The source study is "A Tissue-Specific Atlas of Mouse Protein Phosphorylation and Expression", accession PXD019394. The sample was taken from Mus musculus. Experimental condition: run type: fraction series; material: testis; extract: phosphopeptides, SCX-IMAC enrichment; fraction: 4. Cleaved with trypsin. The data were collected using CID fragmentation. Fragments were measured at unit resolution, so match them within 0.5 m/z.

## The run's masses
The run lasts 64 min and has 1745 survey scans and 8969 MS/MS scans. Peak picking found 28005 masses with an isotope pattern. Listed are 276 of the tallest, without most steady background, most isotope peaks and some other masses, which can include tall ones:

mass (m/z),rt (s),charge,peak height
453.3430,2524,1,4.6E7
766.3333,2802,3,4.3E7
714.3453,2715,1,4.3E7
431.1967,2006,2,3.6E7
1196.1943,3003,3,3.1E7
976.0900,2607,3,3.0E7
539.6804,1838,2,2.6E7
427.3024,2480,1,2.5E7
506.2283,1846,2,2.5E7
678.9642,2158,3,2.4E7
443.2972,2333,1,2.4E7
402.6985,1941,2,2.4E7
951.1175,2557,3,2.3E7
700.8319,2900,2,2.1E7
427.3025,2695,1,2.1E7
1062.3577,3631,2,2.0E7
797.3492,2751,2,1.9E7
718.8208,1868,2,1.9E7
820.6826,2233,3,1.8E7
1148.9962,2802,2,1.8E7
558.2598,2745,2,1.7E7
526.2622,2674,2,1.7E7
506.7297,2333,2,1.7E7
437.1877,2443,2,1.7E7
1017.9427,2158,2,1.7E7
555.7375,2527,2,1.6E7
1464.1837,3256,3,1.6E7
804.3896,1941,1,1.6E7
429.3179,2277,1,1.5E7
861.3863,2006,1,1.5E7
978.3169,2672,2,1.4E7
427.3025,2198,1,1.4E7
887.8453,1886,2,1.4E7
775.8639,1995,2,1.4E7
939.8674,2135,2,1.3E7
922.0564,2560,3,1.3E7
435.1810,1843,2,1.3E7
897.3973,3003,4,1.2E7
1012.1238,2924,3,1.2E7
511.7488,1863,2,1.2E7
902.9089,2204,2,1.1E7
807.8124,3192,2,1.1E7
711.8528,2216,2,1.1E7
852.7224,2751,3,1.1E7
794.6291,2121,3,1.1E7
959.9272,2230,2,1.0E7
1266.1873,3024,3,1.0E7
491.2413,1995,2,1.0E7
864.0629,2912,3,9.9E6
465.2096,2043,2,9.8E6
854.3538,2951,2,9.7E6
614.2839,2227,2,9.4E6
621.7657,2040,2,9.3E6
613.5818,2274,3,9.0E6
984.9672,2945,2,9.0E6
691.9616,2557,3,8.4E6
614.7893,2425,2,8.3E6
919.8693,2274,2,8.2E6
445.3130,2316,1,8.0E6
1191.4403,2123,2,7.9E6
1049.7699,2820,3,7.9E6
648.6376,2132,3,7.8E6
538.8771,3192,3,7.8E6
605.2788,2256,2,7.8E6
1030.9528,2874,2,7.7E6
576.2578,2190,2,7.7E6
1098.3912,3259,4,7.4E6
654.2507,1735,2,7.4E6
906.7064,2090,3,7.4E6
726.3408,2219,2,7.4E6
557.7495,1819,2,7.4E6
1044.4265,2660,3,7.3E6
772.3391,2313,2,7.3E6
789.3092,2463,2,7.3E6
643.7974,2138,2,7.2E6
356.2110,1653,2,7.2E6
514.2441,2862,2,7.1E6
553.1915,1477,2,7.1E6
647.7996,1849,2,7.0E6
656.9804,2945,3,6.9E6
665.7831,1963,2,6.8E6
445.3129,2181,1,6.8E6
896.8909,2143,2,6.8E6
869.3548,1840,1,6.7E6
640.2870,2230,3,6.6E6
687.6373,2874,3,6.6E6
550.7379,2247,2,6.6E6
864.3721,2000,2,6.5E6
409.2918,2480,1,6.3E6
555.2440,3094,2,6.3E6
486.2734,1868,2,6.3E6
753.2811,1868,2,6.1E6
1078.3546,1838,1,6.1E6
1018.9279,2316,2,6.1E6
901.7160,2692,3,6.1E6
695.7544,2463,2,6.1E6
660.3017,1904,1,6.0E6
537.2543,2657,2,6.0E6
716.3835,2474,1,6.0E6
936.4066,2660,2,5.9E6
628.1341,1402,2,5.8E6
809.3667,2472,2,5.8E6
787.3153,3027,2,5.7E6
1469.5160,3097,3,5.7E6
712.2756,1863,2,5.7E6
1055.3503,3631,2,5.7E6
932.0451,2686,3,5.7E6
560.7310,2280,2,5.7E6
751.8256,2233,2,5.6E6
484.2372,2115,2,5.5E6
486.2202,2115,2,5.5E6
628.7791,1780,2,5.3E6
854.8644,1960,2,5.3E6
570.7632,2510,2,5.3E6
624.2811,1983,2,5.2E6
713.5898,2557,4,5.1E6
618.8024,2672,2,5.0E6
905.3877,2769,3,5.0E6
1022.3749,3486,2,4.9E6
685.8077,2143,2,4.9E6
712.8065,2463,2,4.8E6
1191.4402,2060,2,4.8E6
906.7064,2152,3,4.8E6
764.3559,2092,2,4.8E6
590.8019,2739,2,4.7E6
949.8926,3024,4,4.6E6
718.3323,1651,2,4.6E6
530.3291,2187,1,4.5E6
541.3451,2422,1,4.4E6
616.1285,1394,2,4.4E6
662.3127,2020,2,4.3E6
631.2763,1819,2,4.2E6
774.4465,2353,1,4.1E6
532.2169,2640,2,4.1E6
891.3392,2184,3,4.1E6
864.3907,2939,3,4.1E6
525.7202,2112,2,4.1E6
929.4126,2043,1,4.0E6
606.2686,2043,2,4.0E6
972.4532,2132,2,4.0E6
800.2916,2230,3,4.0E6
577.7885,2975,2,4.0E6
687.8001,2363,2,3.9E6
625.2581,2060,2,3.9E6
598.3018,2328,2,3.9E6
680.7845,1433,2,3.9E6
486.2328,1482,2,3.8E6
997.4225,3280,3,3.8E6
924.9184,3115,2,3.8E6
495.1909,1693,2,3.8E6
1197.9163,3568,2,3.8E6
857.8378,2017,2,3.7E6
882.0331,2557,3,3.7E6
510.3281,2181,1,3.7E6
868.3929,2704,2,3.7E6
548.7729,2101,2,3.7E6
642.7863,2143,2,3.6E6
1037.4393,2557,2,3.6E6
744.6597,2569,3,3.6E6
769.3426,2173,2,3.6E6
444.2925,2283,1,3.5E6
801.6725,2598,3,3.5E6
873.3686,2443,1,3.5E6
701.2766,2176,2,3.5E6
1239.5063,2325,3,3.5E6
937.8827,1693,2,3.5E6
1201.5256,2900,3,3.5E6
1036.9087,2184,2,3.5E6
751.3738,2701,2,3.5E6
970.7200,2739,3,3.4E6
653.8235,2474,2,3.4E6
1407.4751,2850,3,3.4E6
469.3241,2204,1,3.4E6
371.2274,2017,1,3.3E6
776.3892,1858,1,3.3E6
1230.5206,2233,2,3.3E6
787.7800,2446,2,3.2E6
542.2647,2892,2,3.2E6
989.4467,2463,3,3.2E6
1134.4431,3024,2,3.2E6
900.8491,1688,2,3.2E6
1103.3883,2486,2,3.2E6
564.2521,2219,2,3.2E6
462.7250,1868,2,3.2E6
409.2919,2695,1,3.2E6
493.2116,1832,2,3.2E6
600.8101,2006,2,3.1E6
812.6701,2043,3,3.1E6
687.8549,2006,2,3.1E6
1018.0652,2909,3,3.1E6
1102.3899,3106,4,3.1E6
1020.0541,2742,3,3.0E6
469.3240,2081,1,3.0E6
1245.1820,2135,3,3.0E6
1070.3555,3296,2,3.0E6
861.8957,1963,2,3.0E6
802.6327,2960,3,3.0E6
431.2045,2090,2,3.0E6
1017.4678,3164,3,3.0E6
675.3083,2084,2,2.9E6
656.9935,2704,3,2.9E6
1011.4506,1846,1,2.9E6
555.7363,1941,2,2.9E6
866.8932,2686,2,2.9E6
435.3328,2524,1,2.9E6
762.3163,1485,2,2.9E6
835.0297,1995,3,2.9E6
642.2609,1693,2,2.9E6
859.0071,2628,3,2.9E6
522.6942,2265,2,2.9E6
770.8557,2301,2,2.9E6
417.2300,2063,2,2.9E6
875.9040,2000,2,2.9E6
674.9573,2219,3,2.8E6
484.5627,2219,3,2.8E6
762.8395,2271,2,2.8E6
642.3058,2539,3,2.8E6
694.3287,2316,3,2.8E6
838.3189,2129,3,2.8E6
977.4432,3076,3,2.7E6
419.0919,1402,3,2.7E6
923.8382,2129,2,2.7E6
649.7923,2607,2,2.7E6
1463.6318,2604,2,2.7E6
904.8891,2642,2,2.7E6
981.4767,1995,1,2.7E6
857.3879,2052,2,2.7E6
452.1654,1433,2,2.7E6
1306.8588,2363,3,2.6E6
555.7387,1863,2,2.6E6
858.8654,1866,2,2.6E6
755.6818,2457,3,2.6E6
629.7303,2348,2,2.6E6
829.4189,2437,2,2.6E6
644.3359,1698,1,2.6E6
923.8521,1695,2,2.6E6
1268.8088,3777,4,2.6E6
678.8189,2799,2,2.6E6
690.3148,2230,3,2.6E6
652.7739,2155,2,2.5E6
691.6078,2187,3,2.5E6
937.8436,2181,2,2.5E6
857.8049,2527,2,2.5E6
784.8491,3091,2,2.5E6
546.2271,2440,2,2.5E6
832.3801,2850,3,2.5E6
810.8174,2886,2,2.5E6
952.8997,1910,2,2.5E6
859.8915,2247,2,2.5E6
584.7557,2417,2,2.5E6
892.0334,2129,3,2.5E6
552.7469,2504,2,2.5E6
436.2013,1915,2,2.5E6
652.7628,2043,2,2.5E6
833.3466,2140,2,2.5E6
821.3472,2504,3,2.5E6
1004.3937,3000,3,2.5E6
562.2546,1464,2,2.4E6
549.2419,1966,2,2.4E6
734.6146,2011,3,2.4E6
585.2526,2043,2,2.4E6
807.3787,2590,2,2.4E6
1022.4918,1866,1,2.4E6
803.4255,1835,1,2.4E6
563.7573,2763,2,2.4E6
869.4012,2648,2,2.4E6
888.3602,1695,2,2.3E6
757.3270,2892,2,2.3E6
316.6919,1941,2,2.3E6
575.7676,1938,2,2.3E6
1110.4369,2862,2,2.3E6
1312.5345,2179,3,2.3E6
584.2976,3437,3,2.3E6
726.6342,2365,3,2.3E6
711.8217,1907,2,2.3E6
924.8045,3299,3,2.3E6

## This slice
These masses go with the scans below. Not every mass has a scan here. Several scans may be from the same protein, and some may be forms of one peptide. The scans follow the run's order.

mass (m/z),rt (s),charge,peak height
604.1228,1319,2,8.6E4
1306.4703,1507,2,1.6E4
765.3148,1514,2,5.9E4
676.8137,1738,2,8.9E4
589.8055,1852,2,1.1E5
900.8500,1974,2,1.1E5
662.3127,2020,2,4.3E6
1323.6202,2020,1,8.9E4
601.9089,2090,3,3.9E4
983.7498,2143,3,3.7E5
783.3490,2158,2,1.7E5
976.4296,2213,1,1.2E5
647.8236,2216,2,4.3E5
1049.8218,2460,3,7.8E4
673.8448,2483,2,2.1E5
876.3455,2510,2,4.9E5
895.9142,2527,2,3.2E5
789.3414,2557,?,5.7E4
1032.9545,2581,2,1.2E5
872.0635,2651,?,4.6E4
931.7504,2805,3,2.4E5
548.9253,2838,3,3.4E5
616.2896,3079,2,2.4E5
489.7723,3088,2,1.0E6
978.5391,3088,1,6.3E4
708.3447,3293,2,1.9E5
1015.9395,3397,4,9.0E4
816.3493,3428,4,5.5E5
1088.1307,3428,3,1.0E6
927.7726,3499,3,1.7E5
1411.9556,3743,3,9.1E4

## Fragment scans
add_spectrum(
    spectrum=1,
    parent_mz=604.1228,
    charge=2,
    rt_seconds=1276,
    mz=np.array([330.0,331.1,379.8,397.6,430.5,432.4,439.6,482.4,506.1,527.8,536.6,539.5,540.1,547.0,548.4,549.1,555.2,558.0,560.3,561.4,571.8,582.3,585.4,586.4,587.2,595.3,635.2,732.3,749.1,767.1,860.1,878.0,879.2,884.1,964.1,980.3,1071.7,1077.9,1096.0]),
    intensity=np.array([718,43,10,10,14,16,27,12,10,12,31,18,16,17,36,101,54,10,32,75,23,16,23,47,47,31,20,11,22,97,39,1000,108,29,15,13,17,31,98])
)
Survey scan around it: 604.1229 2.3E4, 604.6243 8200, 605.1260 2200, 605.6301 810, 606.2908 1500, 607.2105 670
Fragment assignments: no assignments
Best match: no confident match

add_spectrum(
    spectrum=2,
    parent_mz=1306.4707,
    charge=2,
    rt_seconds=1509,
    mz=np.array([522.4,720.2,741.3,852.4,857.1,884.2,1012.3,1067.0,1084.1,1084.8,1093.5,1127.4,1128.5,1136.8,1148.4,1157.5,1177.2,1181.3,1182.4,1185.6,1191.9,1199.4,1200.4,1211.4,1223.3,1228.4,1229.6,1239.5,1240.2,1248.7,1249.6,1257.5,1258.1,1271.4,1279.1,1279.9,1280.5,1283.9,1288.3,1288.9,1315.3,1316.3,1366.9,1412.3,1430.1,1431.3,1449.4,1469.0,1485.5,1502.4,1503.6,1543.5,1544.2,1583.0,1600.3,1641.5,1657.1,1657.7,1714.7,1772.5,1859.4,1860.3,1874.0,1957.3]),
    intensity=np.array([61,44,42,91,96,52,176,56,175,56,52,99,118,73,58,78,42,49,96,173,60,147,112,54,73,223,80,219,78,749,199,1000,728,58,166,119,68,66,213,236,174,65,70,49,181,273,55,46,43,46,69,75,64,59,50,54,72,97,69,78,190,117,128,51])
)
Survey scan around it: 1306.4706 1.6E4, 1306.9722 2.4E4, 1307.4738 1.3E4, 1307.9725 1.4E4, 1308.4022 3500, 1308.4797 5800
Fragment assignments: 522.4 y6, 720.2 y8-H2O, 852.4 y9, 857.1 b11-H3PO4, 1012.3 y10, 1127.4 y11, 1128.5 y21²⁺, 1182.4 b13, 1185.6 y23²⁺, 1199.4 b14-H3PO4, 1200.4 b14-H3PO4 iso1, 1211.4 y12-NH3, 1228.4 y12, 1257.5 p-H3PO4²⁺, 1280.5 b14-NH3, 1315.3 y13, 1316.3 y13 iso1, 1412.3 y14-H2O, 1485.5 b16, 1502.4 b17-H3PO4, 1543.5 y15, 1600.3 b17, 1657.7 y16, 1772.5 y17, 1859.4 y18, 1860.3 y18 iso1
Best match: GGGAGGNS[Phospho]DSDNIDSTDC[Carbamidomethyl]NSESSSGGK, probability 0.80; alternatively GGGAGGNSDS[Phospho]DNIDSTDC[Carbamidomethyl]NSESSSGGK, probability 0.15
Same sequence; the site is what is uncertain.

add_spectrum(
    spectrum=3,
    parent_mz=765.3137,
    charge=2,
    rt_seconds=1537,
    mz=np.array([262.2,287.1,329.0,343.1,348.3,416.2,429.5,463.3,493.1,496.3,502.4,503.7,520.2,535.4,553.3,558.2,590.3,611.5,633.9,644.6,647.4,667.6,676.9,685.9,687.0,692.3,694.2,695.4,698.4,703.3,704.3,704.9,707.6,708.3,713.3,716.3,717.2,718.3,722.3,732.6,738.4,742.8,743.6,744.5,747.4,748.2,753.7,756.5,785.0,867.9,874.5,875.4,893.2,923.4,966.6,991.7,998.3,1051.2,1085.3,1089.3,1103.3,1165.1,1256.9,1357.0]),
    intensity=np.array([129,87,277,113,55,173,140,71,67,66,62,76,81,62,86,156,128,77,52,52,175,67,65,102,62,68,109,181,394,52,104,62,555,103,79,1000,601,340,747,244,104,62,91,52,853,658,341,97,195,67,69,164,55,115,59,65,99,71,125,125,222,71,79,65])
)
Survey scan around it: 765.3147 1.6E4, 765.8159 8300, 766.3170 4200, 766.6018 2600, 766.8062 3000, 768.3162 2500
Fragment assignments: 329.0 y3, 343.1 b4-H3PO4, 416.2 y4, 558.2 b6-H3PO4, 590.3 y6, 647.4 y7, 716.3 p-H3PO4²⁺, 756.5 p-H2O²⁺, 874.5 y9, 923.4 b9-NH3, 1089.3 y11, 1103.3 b12-H3PO4
Best match: S[Phospho]TGDSQNLGSSSPGR, probability 0.85; alternatively ST[Phospho]GDSQNLGSSSPGR, probability 0.10
Same sequence; the site is what is uncertain.

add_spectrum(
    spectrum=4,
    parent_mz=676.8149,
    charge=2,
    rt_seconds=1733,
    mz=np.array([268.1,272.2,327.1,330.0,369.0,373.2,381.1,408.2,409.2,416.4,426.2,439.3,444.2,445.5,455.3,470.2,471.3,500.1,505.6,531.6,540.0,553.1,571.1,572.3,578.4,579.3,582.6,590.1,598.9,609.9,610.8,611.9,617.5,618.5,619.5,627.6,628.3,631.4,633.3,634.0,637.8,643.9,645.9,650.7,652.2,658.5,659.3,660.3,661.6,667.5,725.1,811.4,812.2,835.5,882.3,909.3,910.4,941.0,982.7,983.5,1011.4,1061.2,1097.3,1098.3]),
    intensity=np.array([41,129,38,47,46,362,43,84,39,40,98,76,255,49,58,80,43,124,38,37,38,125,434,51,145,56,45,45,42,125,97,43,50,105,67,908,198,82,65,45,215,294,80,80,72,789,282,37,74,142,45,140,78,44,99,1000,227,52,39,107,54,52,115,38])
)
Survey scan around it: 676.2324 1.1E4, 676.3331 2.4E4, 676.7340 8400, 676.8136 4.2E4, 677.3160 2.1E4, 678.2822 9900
Fragment assignments: 272.2 y2, 426.2 b5-H2O, 439.3 y3, 444.2 b5, 455.3 y9²⁺, 500.1 y11-H3PO4²⁺, 505.6 y10²⁺, 578.4 y13-H3PO4²⁺, 627.6 p-H3PO4²⁺, 628.3 b7, 667.5 p-H2O²⁺, 725.1 y7, 811.4 y9-H3PO4, 909.3 y9, 910.4 y9 iso1, 983.5 b12-H3PO4, 1097.3 y11
Best match: VGVSTPSSGAAS[Phospho]PR, probability 0.99

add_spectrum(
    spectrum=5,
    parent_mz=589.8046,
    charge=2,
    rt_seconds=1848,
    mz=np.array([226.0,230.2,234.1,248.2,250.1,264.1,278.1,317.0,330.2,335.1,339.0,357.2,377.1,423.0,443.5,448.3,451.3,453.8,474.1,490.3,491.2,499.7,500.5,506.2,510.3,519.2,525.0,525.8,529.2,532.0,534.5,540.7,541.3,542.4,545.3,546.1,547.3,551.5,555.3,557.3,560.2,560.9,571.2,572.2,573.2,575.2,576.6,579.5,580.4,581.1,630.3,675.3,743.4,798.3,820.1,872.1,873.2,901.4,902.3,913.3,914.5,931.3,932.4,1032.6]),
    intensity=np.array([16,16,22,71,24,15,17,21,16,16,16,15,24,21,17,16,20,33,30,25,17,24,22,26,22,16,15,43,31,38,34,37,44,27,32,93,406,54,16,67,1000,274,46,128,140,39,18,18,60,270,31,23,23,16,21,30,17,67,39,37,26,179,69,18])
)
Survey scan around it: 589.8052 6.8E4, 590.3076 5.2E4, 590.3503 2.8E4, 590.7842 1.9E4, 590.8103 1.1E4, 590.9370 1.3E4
Fragment assignments: no assignments
Best match: no peptide assigned

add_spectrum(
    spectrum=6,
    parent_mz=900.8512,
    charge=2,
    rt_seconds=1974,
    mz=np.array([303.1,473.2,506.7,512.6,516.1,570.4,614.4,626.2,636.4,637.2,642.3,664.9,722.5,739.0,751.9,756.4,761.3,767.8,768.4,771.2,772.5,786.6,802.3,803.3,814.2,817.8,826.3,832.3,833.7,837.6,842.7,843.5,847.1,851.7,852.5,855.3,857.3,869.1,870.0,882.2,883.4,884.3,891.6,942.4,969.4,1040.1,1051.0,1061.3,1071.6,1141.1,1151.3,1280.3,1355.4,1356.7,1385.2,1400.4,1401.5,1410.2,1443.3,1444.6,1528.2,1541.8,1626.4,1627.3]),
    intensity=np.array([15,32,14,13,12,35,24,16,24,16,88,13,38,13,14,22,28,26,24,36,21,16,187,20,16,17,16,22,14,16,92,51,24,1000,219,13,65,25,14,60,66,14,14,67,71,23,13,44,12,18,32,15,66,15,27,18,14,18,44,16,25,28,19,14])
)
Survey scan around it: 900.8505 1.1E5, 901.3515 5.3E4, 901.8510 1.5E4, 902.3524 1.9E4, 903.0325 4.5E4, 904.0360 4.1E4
Fragment assignments: 614.4 b6-H2O, 642.3 y5, 722.5 y13-H3PO4²⁺, 761.3 b7, 771.2 y13²⁺, 802.3 y6, 803.3 y6 iso1, 832.3 b8, 842.7 y14-H2O²⁺ or y14-NH3²⁺, 851.7 p-H3PO4²⁺, 942.4 y8-H3PO4, 969.4 y7, 1061.3 b10-H3PO4, 1151.3 y9-H2O, 1355.4 y11
Best match: VC[Carbamidomethyl]GEGEEAS[Phospho]C[Carbamidomethyl]PELQR, probability 0.99

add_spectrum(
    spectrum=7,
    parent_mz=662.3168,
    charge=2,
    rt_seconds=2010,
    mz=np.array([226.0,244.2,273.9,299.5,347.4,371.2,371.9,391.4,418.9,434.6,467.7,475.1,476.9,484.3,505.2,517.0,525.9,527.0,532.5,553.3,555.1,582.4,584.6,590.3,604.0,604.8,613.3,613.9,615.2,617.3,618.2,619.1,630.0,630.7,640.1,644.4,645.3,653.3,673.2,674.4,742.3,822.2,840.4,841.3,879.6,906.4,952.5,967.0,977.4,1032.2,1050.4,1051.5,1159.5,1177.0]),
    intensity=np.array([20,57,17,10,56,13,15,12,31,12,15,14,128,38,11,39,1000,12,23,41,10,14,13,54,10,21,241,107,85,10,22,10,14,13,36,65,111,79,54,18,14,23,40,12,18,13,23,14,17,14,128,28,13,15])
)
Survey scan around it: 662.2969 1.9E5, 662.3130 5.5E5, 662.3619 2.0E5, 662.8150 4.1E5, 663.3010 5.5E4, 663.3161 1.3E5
Fragment assignments: 347.4 y3, 476.9 y9-H3PO4²⁺, 484.3 b5, 525.9 y9²⁺, 553.3 b6-H3PO4, 590.3 y10²⁺, 613.3 p-H3PO4²⁺, 653.3 p-H2O²⁺, 673.2 y6, 674.4 y6 iso1, 840.4 y7, 841.3 y7 iso1, 952.5 y9-H3PO4, 1050.4 y9, 1051.5 y9 iso1
Best match: SGEPLS[Phospho]PTQTVK, probability 0.90

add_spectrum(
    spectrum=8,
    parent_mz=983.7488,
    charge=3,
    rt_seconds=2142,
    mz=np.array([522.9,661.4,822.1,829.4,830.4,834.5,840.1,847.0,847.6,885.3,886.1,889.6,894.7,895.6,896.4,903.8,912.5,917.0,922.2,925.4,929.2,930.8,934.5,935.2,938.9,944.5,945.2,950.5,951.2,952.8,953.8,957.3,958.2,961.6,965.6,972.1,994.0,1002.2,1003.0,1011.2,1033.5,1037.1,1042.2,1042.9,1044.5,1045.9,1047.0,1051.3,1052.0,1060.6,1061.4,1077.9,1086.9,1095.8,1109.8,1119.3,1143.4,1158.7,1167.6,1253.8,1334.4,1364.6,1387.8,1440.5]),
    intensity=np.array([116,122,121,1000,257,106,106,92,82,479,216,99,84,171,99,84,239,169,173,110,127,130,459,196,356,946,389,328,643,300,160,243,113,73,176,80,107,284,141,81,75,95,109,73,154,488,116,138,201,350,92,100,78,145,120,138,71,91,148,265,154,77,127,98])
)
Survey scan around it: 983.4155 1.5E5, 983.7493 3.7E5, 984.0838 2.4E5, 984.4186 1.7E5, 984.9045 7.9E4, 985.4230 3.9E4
Fragment assignments: 522.9 y10²⁺, 661.4 y6, 829.4 y8, 830.4 y8 iso1, 847.0 y15²⁺, 903.8 b18-H3PO4²⁺, 930.8 y16²⁺, 945.2 b10, 951.2 p-H3PO4³⁺, 952.8 b18²⁺, 957.3 y9, 958.2 y9 iso1, 1002.2 b11 or y18²⁺, 1011.2 b20-H3PO4²⁺, 1044.5 y10, 1045.9 y19²⁺, 1060.6 b20²⁺, 1095.8 y20²⁺ or b22-H3PO4²⁺, 1167.6 y22²⁺, 1253.8 y24²⁺, 1387.8 b27²⁺
Best match: ALEEGDGSVSGSS[Phospho]PRS[Phospho]DISQPASQDGVR via the M+1 peak, probability 0.60; alternatively ALEEGDGSVSGS[Phospho]SPRS[Phospho]DISQPASQDGVR via the M+1 peak, probability 0.15; alternatively ALEEGDGSVS[Phospho]GSSPRS[Phospho]DISQPASQDGVR via the M+1 peak, probability 0.10; alternatively ALEEGDGSVSGS[Phospho]S[Phospho]PRSDISQPASQDGVR via the M+1 peak, probability 0.05
Same sequence; the site is what is uncertain.

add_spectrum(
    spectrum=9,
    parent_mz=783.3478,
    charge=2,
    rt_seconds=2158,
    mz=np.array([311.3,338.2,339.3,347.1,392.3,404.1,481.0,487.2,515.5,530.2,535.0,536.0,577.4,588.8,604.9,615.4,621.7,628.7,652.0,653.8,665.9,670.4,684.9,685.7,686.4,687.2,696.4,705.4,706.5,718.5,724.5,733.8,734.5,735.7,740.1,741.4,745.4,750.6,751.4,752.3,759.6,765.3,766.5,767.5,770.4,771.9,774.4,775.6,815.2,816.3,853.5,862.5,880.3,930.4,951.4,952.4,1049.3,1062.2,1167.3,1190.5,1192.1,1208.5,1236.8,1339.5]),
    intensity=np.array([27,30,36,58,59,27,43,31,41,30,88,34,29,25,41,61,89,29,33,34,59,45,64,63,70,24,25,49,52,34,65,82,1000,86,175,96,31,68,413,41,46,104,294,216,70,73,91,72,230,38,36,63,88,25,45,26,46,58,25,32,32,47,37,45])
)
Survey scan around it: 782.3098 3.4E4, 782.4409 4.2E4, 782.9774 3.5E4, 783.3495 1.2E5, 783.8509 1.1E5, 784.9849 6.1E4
Fragment assignments: 487.2 b4, 604.9 y11²⁺, 615.4 b5, 670.4 y12²⁺, 686.4 b6, 687.2 b6 iso1, 734.5 p-H3PO4²⁺, 751.4 y7, 752.3 y7 iso1, 774.4 p-H2O²⁺, 853.5 y9-H3PO4, 862.5 y8-H2O, 880.3 y8, 951.4 y9, 952.4 y9 iso1, 1190.5 y11-H2O, 1208.5 y11, 1339.5 y12
Best match: LIMEQAEPEGS[Phospho]PGK, probability 0.99

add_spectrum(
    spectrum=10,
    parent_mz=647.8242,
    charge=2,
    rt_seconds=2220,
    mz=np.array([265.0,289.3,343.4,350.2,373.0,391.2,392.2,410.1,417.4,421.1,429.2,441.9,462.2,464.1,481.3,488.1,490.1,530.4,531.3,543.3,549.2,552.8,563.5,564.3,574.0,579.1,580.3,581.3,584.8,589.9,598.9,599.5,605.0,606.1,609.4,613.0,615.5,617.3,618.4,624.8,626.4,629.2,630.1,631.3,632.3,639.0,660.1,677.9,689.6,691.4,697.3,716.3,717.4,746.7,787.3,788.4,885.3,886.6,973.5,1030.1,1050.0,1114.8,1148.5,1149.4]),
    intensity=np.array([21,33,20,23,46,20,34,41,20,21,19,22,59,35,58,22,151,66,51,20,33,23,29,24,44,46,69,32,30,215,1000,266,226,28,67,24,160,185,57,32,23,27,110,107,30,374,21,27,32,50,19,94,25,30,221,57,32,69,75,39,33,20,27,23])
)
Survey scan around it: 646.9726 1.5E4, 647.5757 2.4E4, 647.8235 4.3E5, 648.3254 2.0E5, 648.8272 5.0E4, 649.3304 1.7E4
Fragment assignments: 265.0 b2, 410.1 b5-H3PO4, 481.3 b6-H3PO4, 490.1 b5-H2O, 530.4 y5, 579.1 b6, 580.3 b7-H3PO4, 581.3 b7-H3PO4 iso1, 598.9 p-H3PO4²⁺, 617.3 y6, 618.4 y6 iso1, 639.0 p-H2O²⁺, 660.1 b7-H2O, 716.3 y7, 717.4 y7 iso1, 787.3 y8, 788.4 y8 iso1, 886.6 y9, 973.5 y10, 1148.5 b12, 1149.4 b12 iso1
Best match: S[Phospho]PGSVAVSNGVIK, probability 0.99

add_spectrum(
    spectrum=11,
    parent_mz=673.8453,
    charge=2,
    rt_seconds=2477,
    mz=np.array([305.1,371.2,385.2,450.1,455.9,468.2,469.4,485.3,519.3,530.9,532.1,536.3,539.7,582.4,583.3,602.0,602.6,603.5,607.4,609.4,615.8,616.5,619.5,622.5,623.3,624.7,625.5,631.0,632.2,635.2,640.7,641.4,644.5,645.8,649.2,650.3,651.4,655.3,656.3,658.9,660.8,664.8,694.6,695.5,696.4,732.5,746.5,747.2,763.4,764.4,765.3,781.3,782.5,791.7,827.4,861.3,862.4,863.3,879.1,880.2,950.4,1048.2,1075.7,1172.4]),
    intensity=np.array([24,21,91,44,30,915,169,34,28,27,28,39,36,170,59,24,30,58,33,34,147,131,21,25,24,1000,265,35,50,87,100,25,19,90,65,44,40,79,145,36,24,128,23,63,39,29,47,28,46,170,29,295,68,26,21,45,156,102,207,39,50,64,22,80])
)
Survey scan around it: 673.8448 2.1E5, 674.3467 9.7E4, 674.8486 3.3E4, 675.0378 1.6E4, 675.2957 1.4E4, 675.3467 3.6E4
Fragment assignments: 371.2 y3, 468.2 y4, 469.4 y4 iso1, 485.3 b5, 582.4 y5, 583.3 y5 iso1, 624.7 p-H3PO4²⁺, 635.2 b6-NH3, 664.8 p-H2O²⁺, 695.5 y6, 747.2 b7-H2O, 764.4 y7-H3PO4, 781.3 b8-H3PO4, 782.5 b8-H3PO4 iso1, 861.3 b8-H2O, 862.4 y7, 879.1 b8, 880.2 b8 iso1, 950.4 y9-H3PO4, 1172.4 b11
Best match: LGQSVS[Phospho]LNPPVR, probability 0.85; alternatively LGQS[Phospho]VSLNPPVR, probability 0.15
Same sequence; the site is what is uncertain.

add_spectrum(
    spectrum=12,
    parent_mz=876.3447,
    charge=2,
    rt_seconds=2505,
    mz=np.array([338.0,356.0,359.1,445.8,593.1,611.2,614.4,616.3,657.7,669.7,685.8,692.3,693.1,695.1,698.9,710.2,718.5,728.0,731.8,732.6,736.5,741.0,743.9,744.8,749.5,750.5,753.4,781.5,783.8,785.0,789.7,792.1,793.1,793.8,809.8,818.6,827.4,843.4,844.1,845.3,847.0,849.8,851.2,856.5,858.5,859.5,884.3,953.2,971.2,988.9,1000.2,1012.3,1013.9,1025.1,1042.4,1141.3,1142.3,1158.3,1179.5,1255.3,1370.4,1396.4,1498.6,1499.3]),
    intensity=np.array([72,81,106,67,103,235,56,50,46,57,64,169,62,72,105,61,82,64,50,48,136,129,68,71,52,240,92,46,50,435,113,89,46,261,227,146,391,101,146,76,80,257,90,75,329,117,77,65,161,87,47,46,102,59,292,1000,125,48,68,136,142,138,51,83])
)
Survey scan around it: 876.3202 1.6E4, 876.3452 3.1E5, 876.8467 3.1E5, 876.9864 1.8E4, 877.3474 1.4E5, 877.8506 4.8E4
Fragment assignments: 338.0 b3-H2O, 356.0 b3, 593.1 y5-H2O, 611.2 y5, 692.3 y6-H2O, 698.9 y13²⁺, 710.2 y6, 744.8 b15-H3PO4²⁺, 783.8 y15-H3PO4²⁺, 793.8 b15²⁺, 827.4 p-H3PO4²⁺, 851.2 y8-NH3, 884.3 b8, 953.2 b9-H2O, 971.2 b9, 1025.1 b10-NH3, 1042.4 b10, 1141.3 b11, 1142.3 b11 iso1, 1255.3 b12, 1370.4 b13, 1396.4 y13, 1499.3 b14
Best match: SS[Phospho]TPKGDMSAVNDESF, probability 0.40; alternatively SST[Phospho]PKGDMSAVNDESF, probability 0.40; alternatively S[Phospho]STPKGDMSAVNDESF, probability 0.15
Same sequence; the site is what is uncertain.

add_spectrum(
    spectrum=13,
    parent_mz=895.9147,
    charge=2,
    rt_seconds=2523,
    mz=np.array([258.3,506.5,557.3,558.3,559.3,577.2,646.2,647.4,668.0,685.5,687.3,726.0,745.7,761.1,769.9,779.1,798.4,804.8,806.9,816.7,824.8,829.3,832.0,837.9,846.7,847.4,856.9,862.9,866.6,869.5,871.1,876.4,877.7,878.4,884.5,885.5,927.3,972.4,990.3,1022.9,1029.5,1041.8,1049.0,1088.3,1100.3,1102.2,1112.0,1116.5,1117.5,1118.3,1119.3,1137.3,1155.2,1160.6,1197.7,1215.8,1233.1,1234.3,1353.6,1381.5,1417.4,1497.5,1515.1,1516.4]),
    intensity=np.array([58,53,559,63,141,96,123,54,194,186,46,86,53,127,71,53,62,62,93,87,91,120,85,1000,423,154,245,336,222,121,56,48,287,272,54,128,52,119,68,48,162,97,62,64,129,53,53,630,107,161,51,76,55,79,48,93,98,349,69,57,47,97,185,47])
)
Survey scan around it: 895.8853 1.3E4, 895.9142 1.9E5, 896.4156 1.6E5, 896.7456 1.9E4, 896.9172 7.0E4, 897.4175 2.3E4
Fragment assignments: 258.3 y2-H2O, 557.3 y5, 558.3 y5 iso1, 559.3 y11²⁺, 577.2 b6-H3PO4, 685.5 y6, 769.9 y15-H2O²⁺, 779.1 y15²⁺, 798.4 y7, 846.7 p-H3PO4²⁺, 878.4 a9, 885.5 y8, 1029.5 y10, 1088.3 b11-H2O, 1116.5 y11, 1117.5 y11 iso1, 1197.7 y12-H2O, 1215.8 y12, 1234.3 b12
Best match: FSS[Phospho]SSVSGSSLQPALEK, probability 0.45; alternatively FS[Phospho]SSSVSGSSLQPALEK, probability 0.25; alternatively FSSS[Phospho]SVSGSSLQPALEK, probability 0.15; alternatively FSSSS[Phospho]VSGSSLQPALEK, probability 0.10
Same sequence; the site is what is uncertain.

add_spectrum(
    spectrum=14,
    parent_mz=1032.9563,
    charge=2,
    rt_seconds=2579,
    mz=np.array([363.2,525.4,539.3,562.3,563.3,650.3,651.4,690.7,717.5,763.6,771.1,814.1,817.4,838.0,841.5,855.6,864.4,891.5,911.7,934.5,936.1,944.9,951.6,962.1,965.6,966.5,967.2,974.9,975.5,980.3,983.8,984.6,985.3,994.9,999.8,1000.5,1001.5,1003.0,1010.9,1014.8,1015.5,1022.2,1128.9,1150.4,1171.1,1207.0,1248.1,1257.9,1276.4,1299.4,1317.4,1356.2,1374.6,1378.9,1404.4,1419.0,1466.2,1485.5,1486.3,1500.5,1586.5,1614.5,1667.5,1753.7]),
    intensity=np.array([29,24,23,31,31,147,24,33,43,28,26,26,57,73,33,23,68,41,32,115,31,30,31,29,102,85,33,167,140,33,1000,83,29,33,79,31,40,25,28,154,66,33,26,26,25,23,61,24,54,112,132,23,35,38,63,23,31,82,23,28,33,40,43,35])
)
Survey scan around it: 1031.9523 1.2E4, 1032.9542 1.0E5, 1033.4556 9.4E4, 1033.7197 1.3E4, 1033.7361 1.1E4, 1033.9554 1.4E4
Fragment assignments: 363.2 y3, 562.3 b5, 563.3 y5, 650.3 y6, 651.4 y6 iso1, 763.6 y7, 817.4 b8-H3PO4, 841.5 y16-H3PO4²⁺, 864.4 y8, 965.6 y9, 983.8 p-H3PO4²⁺, 1150.4 y11, 1299.4 y12-H2O, 1317.4 y12 or b13-H3PO4, 1374.6 y13, 1404.4 b14-H3PO4, 1485.5 b14-NH3 or y14-H2O, 1614.5 y15-H2O
Best match: SPTFEEGS[Phospho]QGTTISSLSEK, probability 0.90; alternatively S[Phospho]PTFEEGSQGTTISSLSEK, probability 0.10
Same sequence; the site is what is uncertain.

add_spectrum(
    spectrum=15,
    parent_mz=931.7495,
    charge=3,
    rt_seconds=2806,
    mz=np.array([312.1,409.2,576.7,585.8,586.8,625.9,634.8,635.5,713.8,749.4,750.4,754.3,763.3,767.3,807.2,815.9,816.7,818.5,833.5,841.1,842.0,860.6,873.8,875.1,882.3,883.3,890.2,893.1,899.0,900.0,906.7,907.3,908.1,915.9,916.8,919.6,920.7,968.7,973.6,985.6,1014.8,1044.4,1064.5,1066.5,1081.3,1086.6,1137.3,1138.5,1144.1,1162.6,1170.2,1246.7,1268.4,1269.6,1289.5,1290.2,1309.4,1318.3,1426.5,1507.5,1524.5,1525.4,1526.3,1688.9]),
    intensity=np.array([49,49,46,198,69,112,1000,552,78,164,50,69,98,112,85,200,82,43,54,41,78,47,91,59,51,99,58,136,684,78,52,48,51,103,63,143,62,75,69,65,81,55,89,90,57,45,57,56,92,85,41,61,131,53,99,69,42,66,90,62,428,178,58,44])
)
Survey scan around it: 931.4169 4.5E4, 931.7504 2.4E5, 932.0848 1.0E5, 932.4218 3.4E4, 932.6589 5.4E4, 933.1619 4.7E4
Fragment assignments: 409.2 y3, 585.8 y11-H3PO4²⁺, 634.8 y11²⁺, 713.8 b14-H3PO4²⁺, 749.4 y6, 750.4 y6 iso1, 763.3 b14²⁺, 767.3 y14²⁺, 807.2 y15-NH3²⁺ or y15-H2O²⁺, 815.9 y15²⁺, 899.0 p-H3PO4³⁺, 973.6 b19-H3PO4²⁺, 1064.5 b10-H3PO4, 1162.6 b10, 1170.2 y11-H3PO4, 1268.4 y11, 1269.6 y11 iso1, 1289.5 y23²⁺, 1309.4 b24²⁺, 1426.5 b14-H3PO4, 1507.5 b14-NH3, 1524.5 b14, 1525.4 b14 iso1
Best match: SQSTLDLLHS[Phospho]PPPAPPSAS[Phospho]PQDAYR via the M+1 peak, probability 0.30; alternatively S[Phospho]QSTLDLLHSPPPAPPSAS[Phospho]PQDAYR via the M+1 peak, probability 0.25; alternatively SQS[Phospho]TLDLLHSPPPAPPSAS[Phospho]PQDAYR via the M+1 peak, probability 0.20; alternatively SQST[Phospho]LDLLHSPPPAPPSAS[Phospho]PQDAYR via the M+1 peak, probability 0.10
Same sequence; the site is what is uncertain.

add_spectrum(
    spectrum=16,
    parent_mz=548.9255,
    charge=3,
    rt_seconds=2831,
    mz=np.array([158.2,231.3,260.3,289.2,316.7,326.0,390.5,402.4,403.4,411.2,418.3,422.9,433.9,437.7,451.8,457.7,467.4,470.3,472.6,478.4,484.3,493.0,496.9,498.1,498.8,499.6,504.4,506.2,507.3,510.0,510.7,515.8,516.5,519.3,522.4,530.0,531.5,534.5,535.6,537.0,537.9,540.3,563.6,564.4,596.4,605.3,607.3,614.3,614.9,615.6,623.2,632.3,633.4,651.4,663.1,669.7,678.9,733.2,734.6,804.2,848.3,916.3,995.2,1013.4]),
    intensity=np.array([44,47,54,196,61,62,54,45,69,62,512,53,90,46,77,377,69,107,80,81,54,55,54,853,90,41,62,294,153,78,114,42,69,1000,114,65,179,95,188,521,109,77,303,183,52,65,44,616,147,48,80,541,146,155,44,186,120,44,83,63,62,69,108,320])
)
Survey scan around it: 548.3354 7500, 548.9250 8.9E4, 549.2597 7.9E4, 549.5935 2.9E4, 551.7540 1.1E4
Fragment assignments: 260.3 y4²⁺, 289.2 y2, 316.7 y5²⁺, 326.0 b3, 390.5 y6²⁺, 418.3 y3, 433.9 b9²⁺, 519.3 y4, 522.4 b5, 563.6 b11²⁺, 596.4 b7-H3PO4, 614.3 b12²⁺, 623.2 b6, 632.3 y5, 633.4 y5 iso1, 651.4 y12-H2O²⁺, 669.7 b13-H2O²⁺, 678.9 b13²⁺, 1013.4 b10
Best match: ASS[Phospho]PVTAATFITENR, probability 0.75; alternatively AS[Phospho]SPVTAATFITENR, probability 0.20
Same sequence; the site is what is uncertain.

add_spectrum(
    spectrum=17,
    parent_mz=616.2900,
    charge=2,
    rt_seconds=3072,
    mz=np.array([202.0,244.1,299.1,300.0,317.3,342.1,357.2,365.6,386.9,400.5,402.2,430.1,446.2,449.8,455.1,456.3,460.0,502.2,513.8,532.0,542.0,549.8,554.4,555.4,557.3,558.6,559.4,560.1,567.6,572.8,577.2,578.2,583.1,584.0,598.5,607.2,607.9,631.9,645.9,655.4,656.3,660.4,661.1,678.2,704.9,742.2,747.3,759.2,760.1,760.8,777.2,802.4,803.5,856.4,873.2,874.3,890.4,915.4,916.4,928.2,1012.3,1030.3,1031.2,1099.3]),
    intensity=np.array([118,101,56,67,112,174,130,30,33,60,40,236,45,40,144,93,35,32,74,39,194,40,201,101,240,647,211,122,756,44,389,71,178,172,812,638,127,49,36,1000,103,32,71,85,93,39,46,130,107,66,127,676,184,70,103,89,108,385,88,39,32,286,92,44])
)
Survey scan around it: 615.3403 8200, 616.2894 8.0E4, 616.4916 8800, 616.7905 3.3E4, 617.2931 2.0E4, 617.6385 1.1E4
Fragment assignments: 202.0 b2, 244.1 y2-H3PO4, 299.1 b3-H2O, 300.0 b3-NH3, 317.3 b3, 342.1 y2, 357.2 y3-H3PO4, 402.2 a4, 430.1 b4, 455.1 y3, 554.4 y4, 557.3 y5-H3PO4, 567.6 p-H3PO4²⁺, 577.2 b5, 578.2 b5 iso1, 607.2 p-H2O²⁺, 655.4 y5, 656.3 y5 iso1, 660.4 b6-H2O, 661.1 b6-NH3, 678.2 b6, 759.2 b7-H2O, 777.2 b7, 802.4 y6, 803.5 y6 iso1, 873.2 b8-NH3, 890.4 b8, 915.4 y7, 916.4 y7 iso1, 1030.3 y8, 1031.2 y8 iso1
Best match: NSDLFTVLS[Phospho]R, probability 0.99

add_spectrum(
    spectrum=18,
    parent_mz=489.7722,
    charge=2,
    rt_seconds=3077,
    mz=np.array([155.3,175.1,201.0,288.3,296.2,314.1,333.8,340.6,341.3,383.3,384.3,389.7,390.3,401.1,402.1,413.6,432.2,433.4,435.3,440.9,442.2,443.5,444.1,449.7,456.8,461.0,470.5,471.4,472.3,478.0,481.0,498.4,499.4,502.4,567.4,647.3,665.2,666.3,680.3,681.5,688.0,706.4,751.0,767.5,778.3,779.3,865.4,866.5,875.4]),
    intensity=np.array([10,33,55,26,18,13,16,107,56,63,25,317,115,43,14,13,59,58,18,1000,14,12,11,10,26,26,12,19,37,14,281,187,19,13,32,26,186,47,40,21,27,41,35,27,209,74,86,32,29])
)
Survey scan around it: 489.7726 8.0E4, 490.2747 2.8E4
Fragment assignments: 175.1 y1, 201.0 b2, 288.3 y2, 340.6 y6-H3PO4²⁺, 389.7 y6²⁺, 401.1 y3, 402.1 y3 iso1, 440.9 p-H3PO4²⁺, 498.4 y4, 499.4 y4 iso1, 567.4 y5-H3PO4, 647.3 y5-H2O, 665.2 y5, 666.3 y5 iso1, 680.3 y6-H3PO4, 681.5 y6-H3PO4 iso1, 706.4 b7-H3PO4, 767.5 y7-H3PO4, 778.3 y6, 779.3 y6 iso1, 865.4 y7, 866.5 y7 iso1
Best match: LSIS[Phospho]PLIR, probability 0.99

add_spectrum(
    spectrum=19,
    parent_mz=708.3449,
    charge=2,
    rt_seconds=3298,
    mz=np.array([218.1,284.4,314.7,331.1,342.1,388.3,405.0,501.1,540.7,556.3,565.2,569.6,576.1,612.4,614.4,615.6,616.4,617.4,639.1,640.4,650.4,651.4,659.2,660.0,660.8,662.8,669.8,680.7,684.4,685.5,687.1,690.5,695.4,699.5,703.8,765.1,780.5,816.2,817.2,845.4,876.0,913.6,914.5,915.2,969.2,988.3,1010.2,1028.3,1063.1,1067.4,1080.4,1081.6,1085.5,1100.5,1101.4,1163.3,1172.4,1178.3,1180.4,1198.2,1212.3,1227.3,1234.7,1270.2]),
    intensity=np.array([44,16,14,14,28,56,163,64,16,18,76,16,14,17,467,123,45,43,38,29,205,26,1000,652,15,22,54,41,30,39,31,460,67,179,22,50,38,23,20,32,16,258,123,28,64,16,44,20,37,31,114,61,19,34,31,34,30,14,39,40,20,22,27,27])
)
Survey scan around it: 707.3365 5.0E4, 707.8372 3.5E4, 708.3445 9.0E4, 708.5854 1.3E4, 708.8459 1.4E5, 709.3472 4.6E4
Fragment assignments: 218.1 y2, 331.1 y3, 388.3 y4, 405.0 b4-H3PO4, 501.1 y5, 565.2 y11-H3PO4²⁺, 614.4 y11²⁺, 659.2 p-H3PO4²⁺, 699.5 p-H2O²⁺, 817.2 b8-H3PO4, 913.6 y9, 914.5 y9 iso1, 915.2 b8, 1010.2 b9-H2O, 1028.3 b9, 1067.4 b10-H2O, 1080.4 y10, 1081.6 y10 iso1, 1100.5 b11-H3PO4, 1180.4 b11-H2O
Best match: STFS[Phospho]PISDLGLAK, probability 0.99

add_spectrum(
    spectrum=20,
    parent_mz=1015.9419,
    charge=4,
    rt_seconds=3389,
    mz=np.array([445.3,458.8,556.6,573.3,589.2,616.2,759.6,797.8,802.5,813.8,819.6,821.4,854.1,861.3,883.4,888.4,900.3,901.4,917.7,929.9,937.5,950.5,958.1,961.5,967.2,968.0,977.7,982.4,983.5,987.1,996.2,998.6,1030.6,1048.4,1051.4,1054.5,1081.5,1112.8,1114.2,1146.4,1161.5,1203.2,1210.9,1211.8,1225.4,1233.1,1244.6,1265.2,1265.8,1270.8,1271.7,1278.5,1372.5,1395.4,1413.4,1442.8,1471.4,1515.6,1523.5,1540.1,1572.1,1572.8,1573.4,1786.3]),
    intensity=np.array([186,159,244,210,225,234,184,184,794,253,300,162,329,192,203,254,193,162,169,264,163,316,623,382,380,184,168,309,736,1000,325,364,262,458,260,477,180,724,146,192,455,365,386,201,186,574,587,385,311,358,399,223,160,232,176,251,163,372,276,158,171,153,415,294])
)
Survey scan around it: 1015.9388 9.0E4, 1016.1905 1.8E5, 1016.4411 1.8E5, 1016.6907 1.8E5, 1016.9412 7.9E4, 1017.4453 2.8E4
Fragment assignments: no assignments
Best match: no reliable match

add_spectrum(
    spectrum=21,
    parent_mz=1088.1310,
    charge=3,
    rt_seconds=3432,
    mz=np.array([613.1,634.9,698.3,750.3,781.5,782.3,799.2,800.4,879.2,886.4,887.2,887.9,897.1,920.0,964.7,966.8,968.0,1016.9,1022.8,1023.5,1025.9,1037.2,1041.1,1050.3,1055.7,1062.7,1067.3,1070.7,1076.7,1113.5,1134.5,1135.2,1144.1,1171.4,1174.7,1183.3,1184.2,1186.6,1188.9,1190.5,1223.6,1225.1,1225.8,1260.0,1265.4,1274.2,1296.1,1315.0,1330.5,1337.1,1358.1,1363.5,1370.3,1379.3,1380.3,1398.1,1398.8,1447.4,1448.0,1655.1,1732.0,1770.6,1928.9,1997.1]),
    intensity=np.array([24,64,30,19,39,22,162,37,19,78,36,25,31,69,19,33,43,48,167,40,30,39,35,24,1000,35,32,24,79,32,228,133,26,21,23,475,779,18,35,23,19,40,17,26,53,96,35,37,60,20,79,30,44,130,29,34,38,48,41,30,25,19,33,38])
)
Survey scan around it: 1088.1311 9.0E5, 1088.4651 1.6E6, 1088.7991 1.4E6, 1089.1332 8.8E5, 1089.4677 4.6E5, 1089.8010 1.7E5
Fragment assignments: 750.3 y6, 799.2 b7-H3PO4, 800.4 b7-H3PO4 iso1, 1055.7 p-H3PO4³⁺, 1113.5 y9, 1134.5 y20-H3PO4²⁺, 1135.2 y19²⁺, 1183.3 y20²⁺, 1225.1 y21-H3PO4²⁺, 1274.2 y21²⁺, 1379.3 y23²⁺, 1447.4 b25-H3PO4²⁺
Best match: SC[Carbamidomethyl]EEPLT[Phospho]PPPHS[Phospho]PTSMLQLIHDPVS[Phospho]PR, probability 0.85; alternatively SC[Carbamidomethyl]EEPLT[Phospho]PPPHSPTS[Phospho]MLQLIHDPVS[Phospho]PR, probability 0.10
Same sequence; the site is what is uncertain.

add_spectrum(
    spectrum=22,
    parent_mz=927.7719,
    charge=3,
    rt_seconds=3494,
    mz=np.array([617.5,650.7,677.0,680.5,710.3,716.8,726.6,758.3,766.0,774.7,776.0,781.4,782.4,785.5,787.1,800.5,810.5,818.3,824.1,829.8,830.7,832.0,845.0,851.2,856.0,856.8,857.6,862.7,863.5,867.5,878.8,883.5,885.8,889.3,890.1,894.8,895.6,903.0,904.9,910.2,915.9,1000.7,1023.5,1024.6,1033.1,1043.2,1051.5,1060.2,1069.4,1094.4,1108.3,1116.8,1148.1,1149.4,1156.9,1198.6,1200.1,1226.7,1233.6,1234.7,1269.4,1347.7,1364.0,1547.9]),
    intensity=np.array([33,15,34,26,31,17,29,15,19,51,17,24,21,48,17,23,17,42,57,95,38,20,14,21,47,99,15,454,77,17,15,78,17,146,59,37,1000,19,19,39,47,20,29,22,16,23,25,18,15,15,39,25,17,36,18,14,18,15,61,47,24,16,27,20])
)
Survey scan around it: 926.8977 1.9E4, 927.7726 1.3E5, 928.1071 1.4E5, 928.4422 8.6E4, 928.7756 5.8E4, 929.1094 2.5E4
Fragment assignments: 617.5 y11²⁺, 680.5 y6, 781.4 y7, 1023.5 y9, 1024.6 y9 iso1, 1233.6 y11
Best match: SQS[Phospho]S[Phospho]S[Phospho]QFRSQGKPIELTPLPLLK, probability 0.30; alternatively SQS[Phospho]S[Phospho]SQFRS[Phospho]QGKPIELTPLPLLK, probability 0.20; alternatively SQS[Phospho]SS[Phospho]QFRS[Phospho]QGKPIELTPLPLLK, probability 0.15; alternatively S[Phospho]QSS[Phospho]S[Phospho]QFRSQGKPIELTPLPLLK, probability 0.05
Same sequence; the site is what is uncertain.

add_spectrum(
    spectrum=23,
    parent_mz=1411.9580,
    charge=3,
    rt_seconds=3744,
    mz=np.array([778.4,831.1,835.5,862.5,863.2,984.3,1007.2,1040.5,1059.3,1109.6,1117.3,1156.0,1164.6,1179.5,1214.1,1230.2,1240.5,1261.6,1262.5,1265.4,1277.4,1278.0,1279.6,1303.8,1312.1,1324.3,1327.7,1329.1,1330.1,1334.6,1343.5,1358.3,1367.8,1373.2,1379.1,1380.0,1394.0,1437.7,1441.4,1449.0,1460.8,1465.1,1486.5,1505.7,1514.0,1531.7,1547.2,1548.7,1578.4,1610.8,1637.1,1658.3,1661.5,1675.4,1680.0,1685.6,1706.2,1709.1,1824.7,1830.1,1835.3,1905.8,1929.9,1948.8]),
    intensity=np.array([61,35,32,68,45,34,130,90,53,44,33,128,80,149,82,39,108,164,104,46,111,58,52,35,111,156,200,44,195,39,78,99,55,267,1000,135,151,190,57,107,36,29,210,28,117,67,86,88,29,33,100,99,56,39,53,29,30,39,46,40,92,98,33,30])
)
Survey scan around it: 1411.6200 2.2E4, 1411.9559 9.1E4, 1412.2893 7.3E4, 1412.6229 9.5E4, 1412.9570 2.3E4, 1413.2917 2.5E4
Fragment assignments: 863.2 b8, 1040.5 y10, 1109.6 y11-H3PO4, 1164.6 b21²⁺, 1214.1 b22²⁺, 1261.6 b11, 1262.5 b11 iso1, 1279.6 b23²⁺, 1312.1 y24-H2O²⁺, 1330.1 b36³⁺, 1379.1 p-H3PO4³⁺, 1437.7 y27-H3PO4²⁺, 1486.5 y27²⁺, 1505.7 b13, 1514.0 b27²⁺, 1548.7 b28-H3PO4²⁺, 1637.1 y30-H3PO4²⁺, 1680.0 b15, 1685.6 y30²⁺, 1905.8 y17
Best match: ADDTFEALRIEPFSSPPELPDVMKPQDS[Phospho]GGS[Phospho]ANEQAVQ via the M+1 peak, probability 0.85

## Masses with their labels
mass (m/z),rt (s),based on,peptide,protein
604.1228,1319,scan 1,no label,-
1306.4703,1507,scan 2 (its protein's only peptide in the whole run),GGGAGGNS[Phospho]DSDNIDSTDC[Carbamidomethyl]NSESSSGGK (site uncertain),Ankhd1 (rests on one peptide)
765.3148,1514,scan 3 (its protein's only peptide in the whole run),S[Phospho]TGDSQNLGSSSPGR (site uncertain),Gas7 (rests on one peptide)
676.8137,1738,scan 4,VGVSTPSSGAAS[Phospho]PR,Slain2
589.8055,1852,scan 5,no label,-
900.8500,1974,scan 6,VC[Carbamidomethyl]GEGEEAS[Phospho]C[Carbamidomethyl]PELQR,Kiaa1210
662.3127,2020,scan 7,SGEPLS[Phospho]PTQTVK,Kiaa1210
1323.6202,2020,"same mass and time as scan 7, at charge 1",SGEPLS[Phospho]PTQTVK,Kiaa1210
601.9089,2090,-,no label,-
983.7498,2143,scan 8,ALEEGDGSVSGSS[Phospho]PRS[Phospho]DISQPASQDGVR via the M+1 peak (site uncertain),Fnbp4
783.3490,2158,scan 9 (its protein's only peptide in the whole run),LIMEQAEPEGS[Phospho]PGK,Tdrd9 (rests on one peptide)
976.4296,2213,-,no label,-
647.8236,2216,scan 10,S[Phospho]PGSVAVSNGVIK,Sec23ip
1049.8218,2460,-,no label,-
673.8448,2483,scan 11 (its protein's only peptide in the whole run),LGQSVS[Phospho]LNPPVR (site uncertain),Rem1 (rests on one peptide)
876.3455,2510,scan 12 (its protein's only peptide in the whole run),SS[Phospho]TPKGDMSAVNDESF (site uncertain),Rybp (rests on one peptide)
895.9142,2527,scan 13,FSS[Phospho]SSVSGSSLQPALEK (site uncertain),Kiaa1210
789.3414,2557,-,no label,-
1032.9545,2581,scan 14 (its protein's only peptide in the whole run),SPTFEEGS[Phospho]QGTTISSLSEK (site uncertain),Atm (rests on one peptide)
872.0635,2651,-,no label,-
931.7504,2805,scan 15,SQSTLDLLHS[Phospho]PPPAPPSAS[Phospho]PQDAYR via the M+1 peak (site uncertain),Dot1l
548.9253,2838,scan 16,ASS[Phospho]PVTAATFITENR (site uncertain),Anln
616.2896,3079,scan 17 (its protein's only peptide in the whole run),NSDLFTVLS[Phospho]R,Fry (rests on one peptide)
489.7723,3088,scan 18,LSIS[Phospho]PLIR,Kiaa1210
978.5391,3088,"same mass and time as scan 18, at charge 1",LSIS[Phospho]PLIR,Kiaa1210
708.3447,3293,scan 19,STFS[Phospho]PISDLGLAK,Dot1l
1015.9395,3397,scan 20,no label,-
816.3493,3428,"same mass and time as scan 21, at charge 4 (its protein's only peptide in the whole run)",SC[Carbamidomethyl]EEPLT[Phospho]PPPHS[Phospho]PTSMLQLIHDPVS[Phospho]PR (site uncertain),Kdm2a (rests on one peptide)
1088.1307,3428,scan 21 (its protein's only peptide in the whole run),SC[Carbamidomethyl]EEPLT[Phospho]PPPHS[Phospho]PTSMLQLIHDPVS[Phospho]PR (site uncertain),Kdm2a (rests on one peptide)
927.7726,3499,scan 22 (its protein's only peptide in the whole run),SQS[Phospho]S[Phospho]S[Phospho]QFRSQGKPIELTPLPLLK (only a guess),"Ppp2r5e, if the peptide is right (rests on one peptide)"
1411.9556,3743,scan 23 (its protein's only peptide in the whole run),ADDTFEALRIEPFSSPPELPDVMKPQDS[Phospho]GGS[Phospho]ANEQAVQ via the M+1 peak,Elob (rests on one peptide)

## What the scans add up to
- Scans 6, 7, 13 and 18: 4 peptides of Acrosomal protein KIAA1210 (Kiaa1210, E9Q0C6). These scans cover residues 45-61, 118-125, 438-452 and 740-751 of its 1637 residues.
- Scans 15 and 19: 2 peptides of Histone-lysine N-methyltransferase, H3 lysine-79 specific (Dot1l, H9LAN6). These scans cover residues 428-452 and 1244-1256 of its 1736 residues.